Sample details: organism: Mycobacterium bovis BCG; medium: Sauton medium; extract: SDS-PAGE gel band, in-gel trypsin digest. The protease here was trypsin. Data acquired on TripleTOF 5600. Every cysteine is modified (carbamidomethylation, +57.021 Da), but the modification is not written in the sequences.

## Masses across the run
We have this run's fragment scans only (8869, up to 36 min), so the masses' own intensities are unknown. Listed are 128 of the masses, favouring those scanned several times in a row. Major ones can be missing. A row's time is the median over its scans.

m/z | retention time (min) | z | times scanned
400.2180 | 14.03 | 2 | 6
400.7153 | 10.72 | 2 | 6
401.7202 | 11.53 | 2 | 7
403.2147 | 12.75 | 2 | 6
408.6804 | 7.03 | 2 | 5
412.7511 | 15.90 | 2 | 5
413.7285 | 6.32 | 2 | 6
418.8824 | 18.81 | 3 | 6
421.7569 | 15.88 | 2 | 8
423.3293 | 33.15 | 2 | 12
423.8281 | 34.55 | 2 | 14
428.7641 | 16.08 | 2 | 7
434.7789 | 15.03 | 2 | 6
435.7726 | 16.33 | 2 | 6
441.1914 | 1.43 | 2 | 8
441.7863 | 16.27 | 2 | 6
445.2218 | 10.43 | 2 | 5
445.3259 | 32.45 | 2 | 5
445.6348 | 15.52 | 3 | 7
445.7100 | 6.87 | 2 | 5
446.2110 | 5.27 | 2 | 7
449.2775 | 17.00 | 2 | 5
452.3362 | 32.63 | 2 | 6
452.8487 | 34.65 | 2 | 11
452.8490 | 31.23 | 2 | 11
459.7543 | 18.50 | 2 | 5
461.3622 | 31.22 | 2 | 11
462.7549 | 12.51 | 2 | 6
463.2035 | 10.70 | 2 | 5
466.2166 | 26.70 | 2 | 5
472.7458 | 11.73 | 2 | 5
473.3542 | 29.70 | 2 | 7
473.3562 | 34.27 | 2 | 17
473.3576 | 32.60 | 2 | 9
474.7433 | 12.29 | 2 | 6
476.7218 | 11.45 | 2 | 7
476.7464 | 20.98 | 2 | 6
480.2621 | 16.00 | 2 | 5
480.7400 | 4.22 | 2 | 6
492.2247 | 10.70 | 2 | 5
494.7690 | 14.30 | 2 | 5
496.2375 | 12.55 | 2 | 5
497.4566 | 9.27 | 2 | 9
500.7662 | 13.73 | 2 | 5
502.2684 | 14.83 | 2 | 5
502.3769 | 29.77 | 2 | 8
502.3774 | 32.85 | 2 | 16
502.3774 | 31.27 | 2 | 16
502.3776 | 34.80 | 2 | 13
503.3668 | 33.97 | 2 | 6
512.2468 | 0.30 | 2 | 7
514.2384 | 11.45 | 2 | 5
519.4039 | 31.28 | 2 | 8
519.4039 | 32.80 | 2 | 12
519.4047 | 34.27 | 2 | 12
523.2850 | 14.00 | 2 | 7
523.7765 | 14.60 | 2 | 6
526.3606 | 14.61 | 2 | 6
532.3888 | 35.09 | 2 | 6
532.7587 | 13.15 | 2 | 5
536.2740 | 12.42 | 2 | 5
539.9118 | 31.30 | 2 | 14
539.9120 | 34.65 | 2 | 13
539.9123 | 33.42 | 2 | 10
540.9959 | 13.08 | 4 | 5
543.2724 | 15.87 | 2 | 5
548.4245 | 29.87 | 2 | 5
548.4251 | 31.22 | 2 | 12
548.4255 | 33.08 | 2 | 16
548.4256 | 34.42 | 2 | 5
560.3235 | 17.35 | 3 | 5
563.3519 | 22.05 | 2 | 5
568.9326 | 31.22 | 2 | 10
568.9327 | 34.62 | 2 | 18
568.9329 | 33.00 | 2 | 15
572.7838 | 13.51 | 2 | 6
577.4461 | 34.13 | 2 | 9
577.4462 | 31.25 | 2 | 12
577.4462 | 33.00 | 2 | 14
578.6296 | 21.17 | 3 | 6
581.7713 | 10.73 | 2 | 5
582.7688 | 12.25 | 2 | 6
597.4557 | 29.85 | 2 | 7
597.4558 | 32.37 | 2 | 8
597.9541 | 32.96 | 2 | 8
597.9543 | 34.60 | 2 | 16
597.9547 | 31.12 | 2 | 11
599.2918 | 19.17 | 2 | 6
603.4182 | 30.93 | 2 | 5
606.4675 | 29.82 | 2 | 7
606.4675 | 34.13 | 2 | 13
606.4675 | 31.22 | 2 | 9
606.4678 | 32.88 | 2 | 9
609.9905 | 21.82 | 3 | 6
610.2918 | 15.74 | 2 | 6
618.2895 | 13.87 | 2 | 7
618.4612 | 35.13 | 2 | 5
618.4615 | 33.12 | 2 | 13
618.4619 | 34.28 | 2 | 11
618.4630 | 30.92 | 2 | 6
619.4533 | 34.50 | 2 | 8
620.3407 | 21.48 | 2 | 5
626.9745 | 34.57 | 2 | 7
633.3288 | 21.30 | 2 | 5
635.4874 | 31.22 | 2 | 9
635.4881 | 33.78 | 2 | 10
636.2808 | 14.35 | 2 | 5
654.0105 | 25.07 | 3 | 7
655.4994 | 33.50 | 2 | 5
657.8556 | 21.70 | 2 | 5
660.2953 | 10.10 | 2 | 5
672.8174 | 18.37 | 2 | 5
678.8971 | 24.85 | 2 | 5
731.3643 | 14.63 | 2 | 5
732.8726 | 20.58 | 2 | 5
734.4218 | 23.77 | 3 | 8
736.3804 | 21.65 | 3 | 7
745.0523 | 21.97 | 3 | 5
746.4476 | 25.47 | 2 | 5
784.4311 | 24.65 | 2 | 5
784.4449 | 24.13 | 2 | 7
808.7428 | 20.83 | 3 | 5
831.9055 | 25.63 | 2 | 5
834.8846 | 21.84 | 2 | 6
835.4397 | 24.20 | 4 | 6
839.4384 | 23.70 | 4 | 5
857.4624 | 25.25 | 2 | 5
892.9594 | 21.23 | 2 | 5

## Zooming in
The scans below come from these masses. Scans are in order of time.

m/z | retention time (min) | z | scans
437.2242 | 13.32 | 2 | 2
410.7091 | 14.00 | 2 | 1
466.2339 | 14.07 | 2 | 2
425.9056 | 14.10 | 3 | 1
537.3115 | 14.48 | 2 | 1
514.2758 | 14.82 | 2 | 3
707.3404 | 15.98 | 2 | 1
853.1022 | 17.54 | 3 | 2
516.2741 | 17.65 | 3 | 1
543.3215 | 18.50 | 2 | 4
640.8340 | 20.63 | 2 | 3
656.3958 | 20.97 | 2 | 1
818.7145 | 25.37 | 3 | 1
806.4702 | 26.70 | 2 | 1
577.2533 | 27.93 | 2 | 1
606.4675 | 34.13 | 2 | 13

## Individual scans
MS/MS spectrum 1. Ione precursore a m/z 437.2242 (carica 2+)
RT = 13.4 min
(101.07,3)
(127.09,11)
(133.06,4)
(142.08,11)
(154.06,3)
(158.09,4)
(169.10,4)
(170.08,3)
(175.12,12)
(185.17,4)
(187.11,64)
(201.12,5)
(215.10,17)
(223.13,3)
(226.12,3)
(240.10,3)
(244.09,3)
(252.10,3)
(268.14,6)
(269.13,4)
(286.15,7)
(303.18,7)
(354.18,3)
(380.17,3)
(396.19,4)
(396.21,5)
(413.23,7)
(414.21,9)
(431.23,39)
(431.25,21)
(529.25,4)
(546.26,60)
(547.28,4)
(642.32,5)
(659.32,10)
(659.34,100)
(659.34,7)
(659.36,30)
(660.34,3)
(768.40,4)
Assignment: DVLDQQR (prob. 0.99)
Peaks accounted for:
(101.07,3) none
(127.09,11) none
(133.06,4) none
(142.08,11) none
(154.06,3) none
(158.09,4) none
(169.10,4) none
(170.08,3) none
(175.12,12) y1
(185.17,4) none
(187.11,64) a2
(201.12,5) none
(215.10,17) b2
(223.13,3) none
(226.12,3) none
(240.10,3) none
(244.09,3) DQ internal
(252.10,3) none
(268.14,6) none
(269.13,4) none
(286.15,7) y2-NH3
(303.18,7) y2
(354.18,3) none
(380.17,3) none
(396.19,4) none
(396.21,5) none
(413.23,7) none
(414.21,9) y3-NH3
(431.23,39) y3
(431.25,21) none
(529.25,4) none
(546.26,60) y4
(547.28,4) none
(642.32,5) y5-NH3
(659.32,10) none
(659.34,100) none
(659.34,7) y5
(659.36,30) none
(660.34,3) none
(768.40,4) none

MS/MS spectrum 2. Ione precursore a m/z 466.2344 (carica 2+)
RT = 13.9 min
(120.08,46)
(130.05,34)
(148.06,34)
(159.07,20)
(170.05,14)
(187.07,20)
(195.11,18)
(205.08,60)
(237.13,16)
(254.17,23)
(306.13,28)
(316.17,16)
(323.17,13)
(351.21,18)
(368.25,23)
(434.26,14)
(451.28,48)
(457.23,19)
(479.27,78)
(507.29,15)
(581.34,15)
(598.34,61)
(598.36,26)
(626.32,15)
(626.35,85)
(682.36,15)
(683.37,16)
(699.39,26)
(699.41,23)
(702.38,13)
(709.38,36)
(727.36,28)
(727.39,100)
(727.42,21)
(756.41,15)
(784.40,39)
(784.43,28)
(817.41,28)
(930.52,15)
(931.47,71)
Assignment: RPPQFTGE (prob. 0.99)
Peaks accounted for:
(120.08,46) imm. F
(130.05,34) y1-H2O
(148.06,34) y1
(159.07,20) none
(170.05,14) none
(187.07,20) y2-H2O
(195.11,18) none
(205.08,60) y2
(237.13,16) b2-NH3
(254.17,23) none
(306.13,28) y3
(316.17,16) none
(323.17,13) PPQ internal
(351.21,18) b3
(368.25,23) none
(434.26,14) none
(451.28,48) a4
(457.23,19) precursor-H2O++
(479.27,78) b4
(507.29,15) none
(581.34,15) none
(598.34,61) none
(598.36,26) none
(626.32,15) none
(626.35,85) b5
(682.36,15) none
(683.37,16) none
(699.39,26) a6
(699.41,23) none
(702.38,13) none
(709.38,36) b6-H2O
(727.36,28) none
(727.39,100) b6
(727.42,21) none
(756.41,15) a7
(784.40,39) b7
(784.43,28) none
(817.41,28) none
(930.52,15) none
(931.47,71) none

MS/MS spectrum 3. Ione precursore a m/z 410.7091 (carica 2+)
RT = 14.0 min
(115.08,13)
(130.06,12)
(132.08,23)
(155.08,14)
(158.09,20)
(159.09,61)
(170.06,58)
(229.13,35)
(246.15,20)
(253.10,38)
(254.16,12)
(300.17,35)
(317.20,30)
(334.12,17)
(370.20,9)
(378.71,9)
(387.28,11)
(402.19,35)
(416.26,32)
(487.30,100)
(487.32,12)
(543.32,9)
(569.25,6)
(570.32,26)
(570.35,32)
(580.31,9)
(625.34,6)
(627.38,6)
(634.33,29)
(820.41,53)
Assignment: WM(ox)AVAAR (prob. 0.99)
Peaks accounted for:
(115.08,13) none
(130.06,12) none
(132.08,23) none
(155.08,14) none
(158.09,20) none
(159.09,61) imm. W
(170.06,58) none
(229.13,35) y2-NH3
(246.15,20) y2
(253.10,38) none
(254.16,12) none
(300.17,35) y3-NH3
(317.20,30) y3
(334.12,17) b2
(370.20,9) none
(378.71,9) none
(387.28,11) none
(402.19,35) precursor-NH3++
(416.26,32) y4
(487.30,100) y5
(487.32,12) none
(543.32,9) none
(569.25,6) none
(570.32,26) none
(570.35,32) none
(580.31,9) none
(625.34,6) none
(627.38,6) none
(634.33,29) y6
(820.41,53) precursor

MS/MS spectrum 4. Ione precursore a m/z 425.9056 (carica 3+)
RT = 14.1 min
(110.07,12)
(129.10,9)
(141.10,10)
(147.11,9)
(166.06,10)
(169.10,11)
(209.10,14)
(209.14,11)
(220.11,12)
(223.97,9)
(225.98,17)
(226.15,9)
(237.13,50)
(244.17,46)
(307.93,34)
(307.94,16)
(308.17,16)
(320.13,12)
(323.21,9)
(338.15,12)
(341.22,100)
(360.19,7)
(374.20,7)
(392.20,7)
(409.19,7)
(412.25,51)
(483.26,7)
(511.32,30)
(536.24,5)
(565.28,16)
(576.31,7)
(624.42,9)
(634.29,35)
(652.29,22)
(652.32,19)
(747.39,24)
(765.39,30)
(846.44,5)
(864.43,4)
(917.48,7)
Assignment: VHAEAGSLVAPPK (prob. 0.99)
Peaks accounted for:
(110.07,12) imm. H
(129.10,9) y1-H2O
(141.10,10) AP-CO internal
(147.11,9) y1
(166.06,10) none
(169.10,11) AP internal
(209.10,14) none
(209.14,11) a2
(220.11,12) none
(223.97,9) none
(225.98,17) none
(226.15,9) y2-H2O
(237.13,50) b2
(244.17,46) y2
(307.93,34) none
(307.94,16) none
(308.17,16) b3
(320.13,12) none
(323.21,9) y3-H2O
(338.15,12) none
(341.22,100) y3
(360.19,7) none
(374.20,7) b8-H2O++
(392.20,7) none
(409.19,7) none
(412.25,51) y4
(483.26,7) none
(511.32,30) y5
(536.24,5) none
(565.28,16) b6
(576.31,7) none
(624.42,9) y6
(634.29,35) b7-H2O
(652.29,22) b7
(652.32,19) none
(747.39,24) b8-H2O
(765.39,30) b8
(846.44,5) b9-H2O
(864.43,4) none
(917.48,7) b10-H2O

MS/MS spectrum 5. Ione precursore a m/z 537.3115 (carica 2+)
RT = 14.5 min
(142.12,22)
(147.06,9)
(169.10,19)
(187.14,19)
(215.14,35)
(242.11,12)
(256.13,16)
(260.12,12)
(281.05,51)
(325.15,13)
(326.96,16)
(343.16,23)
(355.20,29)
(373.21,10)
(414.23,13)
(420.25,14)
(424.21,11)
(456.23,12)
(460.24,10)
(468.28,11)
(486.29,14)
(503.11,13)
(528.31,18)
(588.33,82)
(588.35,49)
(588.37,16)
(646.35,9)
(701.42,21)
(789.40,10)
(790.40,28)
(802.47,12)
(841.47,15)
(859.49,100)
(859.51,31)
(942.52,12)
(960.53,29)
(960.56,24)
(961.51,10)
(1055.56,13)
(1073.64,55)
Assignment: ITGTIPASSVK (prob. 0.99)
Peaks accounted for:
(142.12,22) none
(147.06,9) none
(169.10,19) PA internal
(187.14,19) none
(215.14,35) b2
(242.11,12) none
(256.13,16) PAS internal
(260.12,12) none
(281.05,51) none
(325.15,13) none
(326.96,16) none
(343.16,23) PASS internal
(355.20,29) b4-H2O
(373.21,10) b4
(414.23,13) none
(420.25,14) y4
(424.21,11) none
(456.23,12) none
(460.24,10) none
(468.28,11) b5-H2O
(486.29,14) b5
(503.11,13) none
(528.31,18) precursor-H2O++
(588.33,82) y6
(588.35,49) none
(588.37,16) none
(646.35,9) none
(701.42,21) y7
(789.40,10) none
(790.40,28) none
(802.47,12) y8
(841.47,15) y9-H2O
(859.49,100) y9
(859.51,31) none
(942.52,12) y10-H2O
(960.53,29) y10
(960.56,24) none
(961.51,10) none
(1055.56,13) none
(1073.64,55) none

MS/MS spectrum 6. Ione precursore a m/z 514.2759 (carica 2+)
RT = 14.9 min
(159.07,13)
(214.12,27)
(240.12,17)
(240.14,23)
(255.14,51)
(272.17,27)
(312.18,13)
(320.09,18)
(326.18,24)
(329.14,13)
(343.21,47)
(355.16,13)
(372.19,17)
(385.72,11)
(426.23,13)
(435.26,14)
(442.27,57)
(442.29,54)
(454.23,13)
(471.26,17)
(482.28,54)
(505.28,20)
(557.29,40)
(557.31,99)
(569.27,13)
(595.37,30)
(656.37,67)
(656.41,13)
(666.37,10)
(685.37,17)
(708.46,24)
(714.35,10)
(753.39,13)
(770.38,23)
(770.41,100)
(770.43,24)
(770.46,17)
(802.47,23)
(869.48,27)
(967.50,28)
Assignment: ASVNVDVAPR (prob. 0.90)
Peaks accounted for:
(159.07,13) b2
(214.12,27) VN internal
(240.12,17) none
(240.14,23) b3-H2O
(255.14,51) y2-NH3
(272.17,27) y2
(312.18,13) none
(320.09,18) none
(326.18,24) y3-NH3
(329.14,13) NVD internal
(343.21,47) y3
(355.16,13) b4-NH3
(372.19,17) b4
(385.72,11) y7++
(426.23,13) y8-H2O++
(435.26,14) none
(442.27,57) none
(442.29,54) none
(454.23,13) b5-NH3
(471.26,17) b5
(482.28,54) none
(505.28,20) precursor-H2O++
(557.29,40) none
(557.31,99) none
(569.27,13) none
(595.37,30) none
(656.37,67) y6
(656.41,13) none
(666.37,10) none
(685.37,17) none
(708.46,24) none
(714.35,10) none
(753.39,13) y7-NH3
(770.38,23) none
(770.41,100) y7
(770.43,24) none
(770.46,17) none
(802.47,23) none
(869.48,27) y8
(967.50,28) none

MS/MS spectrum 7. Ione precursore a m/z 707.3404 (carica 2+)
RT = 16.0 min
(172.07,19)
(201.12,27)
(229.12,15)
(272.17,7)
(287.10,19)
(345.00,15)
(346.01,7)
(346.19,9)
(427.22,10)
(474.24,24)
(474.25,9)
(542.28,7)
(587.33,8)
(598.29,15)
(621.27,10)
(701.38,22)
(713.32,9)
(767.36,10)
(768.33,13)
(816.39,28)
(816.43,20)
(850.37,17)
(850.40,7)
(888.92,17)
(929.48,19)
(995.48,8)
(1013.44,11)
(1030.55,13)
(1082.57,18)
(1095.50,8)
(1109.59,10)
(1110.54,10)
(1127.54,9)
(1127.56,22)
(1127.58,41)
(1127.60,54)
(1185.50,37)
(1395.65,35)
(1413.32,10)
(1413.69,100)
Assignment: NGDPTIDNLGAGNR (prob. 0.99)
Peaks accounted for:
(172.07,19) b2
(201.12,27) none
(229.12,15) none
(272.17,7) none
(287.10,19) b3
(345.00,15) none
(346.01,7) none
(346.19,9) y3
(427.22,10) none
(474.24,24) y5
(474.25,9) none
(542.28,7) none
(587.33,8) y6
(598.29,15) b6
(621.27,10) none
(701.38,22) y7
(713.32,9) b7
(767.36,10) none
(768.33,13) none
(816.39,28) y8
(816.43,20) none
(850.37,17) none
(850.40,7) none
(888.92,17) none
(929.48,19) y9
(995.48,8) none
(1013.44,11) none
(1030.55,13) y10
(1082.57,18) none
(1095.50,8) none
(1109.59,10) y11-H2O
(1110.54,10) y11-NH3
(1127.54,9) none
(1127.56,22) none
(1127.58,41) y11
(1127.60,54) none
(1185.50,37) none
(1395.65,35) none
(1413.32,10) none
(1413.69,100) none

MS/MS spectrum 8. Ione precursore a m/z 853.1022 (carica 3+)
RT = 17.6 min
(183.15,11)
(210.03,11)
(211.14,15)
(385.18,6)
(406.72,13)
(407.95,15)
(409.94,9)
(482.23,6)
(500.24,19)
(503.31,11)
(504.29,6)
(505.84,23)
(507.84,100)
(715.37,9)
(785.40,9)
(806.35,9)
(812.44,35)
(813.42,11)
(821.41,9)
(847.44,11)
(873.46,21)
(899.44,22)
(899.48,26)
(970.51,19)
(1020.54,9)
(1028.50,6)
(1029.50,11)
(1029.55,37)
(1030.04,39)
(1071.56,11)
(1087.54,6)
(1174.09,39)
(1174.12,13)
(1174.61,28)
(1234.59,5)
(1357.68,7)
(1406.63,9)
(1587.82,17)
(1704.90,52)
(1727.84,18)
Assignment: PLSSDPVSRPVTSYTASPPDNTIR (prob. 0.90)
Peaks accounted for:
(183.15,11) a2
(210.03,11) none
(211.14,15) b2
(385.18,6) none
(406.72,13) y7++
(407.95,15) none
(409.94,9) none
(482.23,6) b5-H2O
(500.24,19) b5
(503.31,11) none
(504.29,6) none
(505.84,23) none
(507.84,100) none
(715.37,9) y6
(785.40,9) b15-H2O++
(806.35,9) none
(812.44,35) y7
(813.42,11) none
(821.41,9) b16-NH3++
(847.44,11) precursor-NH3+++
(873.46,21) b17++
(899.44,22) none
(899.48,26) y8
(970.51,19) y9
(1020.54,9) y19-H2O++
(1028.50,6) none
(1029.50,11) none
(1029.55,37) y19++
(1030.04,39) none
(1071.56,11) y10
(1087.54,6) none
(1174.09,39) y22++
(1174.12,13) none
(1174.61,28) none
(1234.59,5) y11
(1357.68,7) none
(1406.63,9) none
(1587.82,17) b15
(1704.90,52) none
(1727.84,18) b17-H2O

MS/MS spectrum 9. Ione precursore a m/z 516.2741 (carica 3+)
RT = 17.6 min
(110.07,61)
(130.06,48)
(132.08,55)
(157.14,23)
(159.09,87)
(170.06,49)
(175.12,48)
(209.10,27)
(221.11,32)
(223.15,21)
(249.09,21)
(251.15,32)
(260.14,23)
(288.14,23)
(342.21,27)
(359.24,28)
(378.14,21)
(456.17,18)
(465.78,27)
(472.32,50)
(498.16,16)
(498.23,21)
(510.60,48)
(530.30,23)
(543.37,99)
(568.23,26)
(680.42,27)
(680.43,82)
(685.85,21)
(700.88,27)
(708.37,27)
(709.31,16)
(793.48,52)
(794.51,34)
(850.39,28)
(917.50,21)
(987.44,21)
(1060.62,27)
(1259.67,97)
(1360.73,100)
Assignment: WTAEEHLHAIALR (prob. 0.99)
Peaks accounted for:
(110.07,61) imm. H
(130.06,48) none
(132.08,55) none
(157.14,23) none
(159.09,87) imm. W
(170.06,49) none
(175.12,48) y1
(209.10,27) HA internal
(221.11,32) none
(223.15,21) HL-CO internal
(249.09,21) none
(251.15,32) HL internal
(260.14,23) a2
(288.14,23) b2
(342.21,27) y3-NH3
(359.24,28) y3
(378.14,21) none
(456.17,18) none
(465.78,27) y8++
(472.32,50) y4
(498.16,16) none
(498.23,21) none
(510.60,48) precursor-NH3+++
(530.30,23) none
(543.37,99) y5
(568.23,26) none
(680.42,27) y6
(680.43,82) none
(685.85,21) none
(700.88,27) none
(708.37,27) none
(709.31,16) none
(793.48,52) none
(794.51,34) none
(850.39,28) none
(917.50,21) none
(987.44,21) none
(1060.62,27) none
(1259.67,97) y11
(1360.73,100) y12

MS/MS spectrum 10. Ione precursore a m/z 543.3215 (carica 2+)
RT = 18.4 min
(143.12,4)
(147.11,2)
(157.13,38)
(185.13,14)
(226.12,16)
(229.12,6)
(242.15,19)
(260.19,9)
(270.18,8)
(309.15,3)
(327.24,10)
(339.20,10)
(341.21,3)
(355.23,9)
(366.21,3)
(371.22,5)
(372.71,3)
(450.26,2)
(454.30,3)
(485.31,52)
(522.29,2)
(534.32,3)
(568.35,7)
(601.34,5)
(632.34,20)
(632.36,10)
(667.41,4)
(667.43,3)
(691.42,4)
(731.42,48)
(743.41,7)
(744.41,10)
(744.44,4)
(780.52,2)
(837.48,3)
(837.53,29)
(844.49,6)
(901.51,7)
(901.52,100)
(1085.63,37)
Assignment: AIGLVM(ox)PQLK (prob. 0.99)
Peaks accounted for:
(143.12,4) none
(147.11,2) y1
(157.13,38) a2
(185.13,14) b2
(226.12,16) PQ internal
(229.12,6) none
(242.15,19) b3
(260.19,9) y2
(270.18,8) GLV internal
(309.15,3) none
(327.24,10) a4
(339.20,10) none
(341.21,3) none
(355.23,9) b4
(366.21,3) y6++
(371.22,5) y3-NH3
(372.71,3) none
(450.26,2) none
(454.30,3) b5
(485.31,52) y4
(522.29,2) none
(534.32,3) precursor-H2O++
(568.35,7) y5-CH4SO
(601.34,5) b6
(632.34,20) y5
(632.36,10) none
(667.41,4) y6-CH4SO
(667.43,3) none
(691.42,4) none
(731.42,48) y6
(743.41,7) none
(744.41,10) none
(744.44,4) none
(780.52,2) none
(837.48,3) none
(837.53,29) none
(844.49,6) y7
(901.51,7) y8
(901.52,100) none
(1085.63,37) precursor

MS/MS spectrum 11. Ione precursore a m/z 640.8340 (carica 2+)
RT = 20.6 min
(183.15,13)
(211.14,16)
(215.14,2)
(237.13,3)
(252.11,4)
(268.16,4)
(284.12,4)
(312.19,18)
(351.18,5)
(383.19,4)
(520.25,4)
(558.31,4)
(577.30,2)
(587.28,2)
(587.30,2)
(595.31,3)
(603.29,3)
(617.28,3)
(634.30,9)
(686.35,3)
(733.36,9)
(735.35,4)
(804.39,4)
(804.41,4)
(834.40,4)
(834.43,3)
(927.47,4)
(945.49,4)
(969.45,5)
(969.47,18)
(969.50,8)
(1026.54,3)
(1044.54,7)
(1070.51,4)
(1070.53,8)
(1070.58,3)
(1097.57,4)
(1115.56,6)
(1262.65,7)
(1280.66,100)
Assignment: PLTPADVHNVAF (prob. 0.99)
Peaks accounted for:
(183.15,13) a2
(211.14,16) b2
(215.14,2) none
(237.13,3) none
(252.11,4) none
(268.16,4) none
(284.12,4) PAD internal
(312.19,18) b3
(351.18,5) VHN internal
(383.19,4) PADV internal
(520.25,4) none
(558.31,4) none
(577.30,2) b6-H2O
(587.28,2) none
(587.30,2) y5
(595.31,3) b6
(603.29,3) none
(617.28,3) none
(634.30,9) PADVHN internal
(686.35,3) y6
(733.36,9) none
(735.35,4) none
(804.39,4) none
(804.41,4) none
(834.40,4) none
(834.43,3) none
(927.47,4) b9-H2O
(945.49,4) b9
(969.45,5) none
(969.47,18) y9
(969.50,8) none
(1026.54,3) b10-H2O
(1044.54,7) b10
(1070.51,4) none
(1070.53,8) y10
(1070.58,3) none
(1097.57,4) b11-H2O
(1115.56,6) b11
(1262.65,7) none
(1280.66,100) precursor

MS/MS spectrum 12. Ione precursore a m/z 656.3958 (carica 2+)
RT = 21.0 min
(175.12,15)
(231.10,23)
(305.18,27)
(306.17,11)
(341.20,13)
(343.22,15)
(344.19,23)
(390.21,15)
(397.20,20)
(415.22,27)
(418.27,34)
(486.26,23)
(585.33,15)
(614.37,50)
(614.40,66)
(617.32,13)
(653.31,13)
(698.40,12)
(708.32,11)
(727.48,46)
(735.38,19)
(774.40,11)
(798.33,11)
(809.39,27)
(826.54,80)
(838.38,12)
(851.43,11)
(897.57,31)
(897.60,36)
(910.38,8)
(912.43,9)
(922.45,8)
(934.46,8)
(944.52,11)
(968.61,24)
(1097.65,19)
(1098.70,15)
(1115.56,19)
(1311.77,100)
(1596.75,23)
Assignment: LTEAAVLPVIGTK (prob. 0.99)
Peaks accounted for:
(175.12,15) none
(231.10,23) TE internal
(305.18,27) y3
(306.17,11) none
(341.20,13) none
(343.22,15) none
(344.19,23) none
(390.21,15) none
(397.20,20) b4-H2O
(415.22,27) b4
(418.27,34) none
(486.26,23) b5
(585.33,15) b6
(614.37,50) none
(614.40,66) y6
(617.32,13) none
(653.31,13) none
(698.40,12) b7
(708.32,11) none
(727.48,46) y7
(735.38,19) none
(774.40,11) none
(798.33,11) none
(809.39,27) none
(826.54,80) y8
(838.38,12) none
(851.43,11) none
(897.57,31) y9
(897.60,36) none
(910.38,8) none
(912.43,9) none
(922.45,8) none
(934.46,8) none
(944.52,11) none
(968.61,24) y10
(1097.65,19) y11
(1098.70,15) none
(1115.56,19) none
(1311.77,100) none
(1596.75,23) none

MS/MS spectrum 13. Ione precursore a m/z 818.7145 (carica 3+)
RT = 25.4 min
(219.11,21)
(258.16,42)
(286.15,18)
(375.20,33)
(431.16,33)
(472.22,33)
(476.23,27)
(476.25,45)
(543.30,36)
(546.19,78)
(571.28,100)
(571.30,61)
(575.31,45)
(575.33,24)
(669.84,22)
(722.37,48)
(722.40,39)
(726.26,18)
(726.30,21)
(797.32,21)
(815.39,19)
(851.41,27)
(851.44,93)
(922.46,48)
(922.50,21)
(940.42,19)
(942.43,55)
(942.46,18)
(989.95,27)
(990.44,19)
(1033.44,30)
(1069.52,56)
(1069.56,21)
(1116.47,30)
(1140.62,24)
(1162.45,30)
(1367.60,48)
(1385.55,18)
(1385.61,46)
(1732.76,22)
Assignment: WVEGVPM(ox)ADDPTAFAEFVTAER (prob. 0.99)
Peaks accounted for:
(219.11,21) AF internal
(258.16,42) a2
(286.15,18) b2
(375.20,33) y3
(431.16,33) none
(472.22,33) b4
(476.23,27) none
(476.25,45) y4
(543.30,36) a5
(546.19,78) none
(571.28,100) b5
(571.30,61) none
(575.31,45) y5
(575.33,24) none
(669.84,22) y12++
(722.37,48) y6
(722.40,39) none
(726.26,18) none
(726.30,21) none
(797.32,21) none
(815.39,19) b7
(851.41,27) none
(851.44,93) y7
(922.46,48) y8
(922.50,21) none
(940.42,19) none
(942.43,55) y17++
(942.46,18) none
(989.95,27) none
(990.44,19) none
(1033.44,30) none
(1069.52,56) y9
(1069.56,21) none
(1116.47,30) b10
(1140.62,24) none
(1162.45,30) none
(1367.60,48) b13-H2O
(1385.55,18) none
(1385.61,46) b13
(1732.76,22) b16

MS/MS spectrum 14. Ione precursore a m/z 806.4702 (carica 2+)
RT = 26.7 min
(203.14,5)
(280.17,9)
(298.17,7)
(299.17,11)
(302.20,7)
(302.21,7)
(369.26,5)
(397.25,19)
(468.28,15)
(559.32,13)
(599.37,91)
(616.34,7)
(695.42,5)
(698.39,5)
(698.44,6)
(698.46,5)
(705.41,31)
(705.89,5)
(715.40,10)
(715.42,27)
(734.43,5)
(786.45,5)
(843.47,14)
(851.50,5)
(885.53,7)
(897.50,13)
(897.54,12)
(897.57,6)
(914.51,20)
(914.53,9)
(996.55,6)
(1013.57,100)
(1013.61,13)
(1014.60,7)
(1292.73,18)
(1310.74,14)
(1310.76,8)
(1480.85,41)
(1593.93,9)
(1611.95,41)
Assignment: VAQIFGVQAVPTVVAL (prob. 0.90)
Peaks accounted for:
(203.14,5) y2
(280.17,9) VPT-H2O internal
(298.17,7) VPT internal
(299.17,11) b3
(302.20,7) none
(302.21,7) none
(369.26,5) none
(397.25,19) VPTV internal
(468.28,15) none
(559.32,13) b5
(599.37,91) y6
(616.34,7) b6
(695.42,5) none
(698.39,5) b7-NH3
(698.44,6) y7
(698.46,5) none
(705.41,31) none
(705.89,5) none
(715.40,10) none
(715.42,27) b7
(734.43,5) none
(786.45,5) none
(843.47,14) b8
(851.50,5) none
(885.53,7) none
(897.50,13) none
(897.54,12) y9
(897.57,6) none
(914.51,20) b9
(914.53,9) none
(996.55,6) b10-NH3
(1013.57,100) b10
(1013.61,13) none
(1014.60,7) none
(1292.73,18) b13-H2O
(1310.74,14) b13
(1310.76,8) none
(1480.85,41) b15
(1593.93,9) none
(1611.95,41) precursor

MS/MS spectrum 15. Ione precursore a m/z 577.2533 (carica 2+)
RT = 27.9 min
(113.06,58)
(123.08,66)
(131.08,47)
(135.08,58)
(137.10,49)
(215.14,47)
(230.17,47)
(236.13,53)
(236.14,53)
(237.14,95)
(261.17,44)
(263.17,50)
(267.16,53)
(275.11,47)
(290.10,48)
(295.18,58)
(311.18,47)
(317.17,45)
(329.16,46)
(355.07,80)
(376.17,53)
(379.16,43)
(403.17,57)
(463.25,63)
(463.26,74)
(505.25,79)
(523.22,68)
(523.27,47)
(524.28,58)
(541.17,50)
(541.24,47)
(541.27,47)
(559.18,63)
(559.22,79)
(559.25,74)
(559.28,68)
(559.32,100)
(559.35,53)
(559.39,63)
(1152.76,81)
Assignment: unassigned

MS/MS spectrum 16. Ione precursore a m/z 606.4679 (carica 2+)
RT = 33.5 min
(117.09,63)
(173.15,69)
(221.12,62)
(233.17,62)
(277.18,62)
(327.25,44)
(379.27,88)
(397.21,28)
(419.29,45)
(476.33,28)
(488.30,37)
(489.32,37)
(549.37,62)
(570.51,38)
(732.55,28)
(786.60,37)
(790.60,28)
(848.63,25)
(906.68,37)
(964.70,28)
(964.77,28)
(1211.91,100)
Assignment: unidentified

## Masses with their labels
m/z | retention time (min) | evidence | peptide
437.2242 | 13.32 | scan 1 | DVLDQQR
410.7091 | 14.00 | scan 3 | WM(ox)AVAAR
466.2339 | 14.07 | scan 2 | RPPQFTGE
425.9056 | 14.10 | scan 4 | VHAEAGSLVAPPK
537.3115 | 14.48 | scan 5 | ITGTIPASSVK
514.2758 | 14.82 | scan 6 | ASVNVDVAPR
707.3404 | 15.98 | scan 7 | NGDPTIDNLGAGNR
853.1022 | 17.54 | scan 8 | PLSSDPVSRPVTSYTASPPDNTIR
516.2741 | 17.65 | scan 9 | WTAEEHLHAIALR
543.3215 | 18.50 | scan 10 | AIGLVM(ox)PQLK
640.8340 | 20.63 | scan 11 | PLTPADVHNVAF
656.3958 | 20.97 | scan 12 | LTEAAVLPVIGTK
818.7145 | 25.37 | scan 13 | WVEGVPM(ox)ADDPTAFAEFVTAER
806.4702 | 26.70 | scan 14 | VAQIFGVQAVPTVVAL
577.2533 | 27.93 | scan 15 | unknown
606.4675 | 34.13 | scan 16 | unknown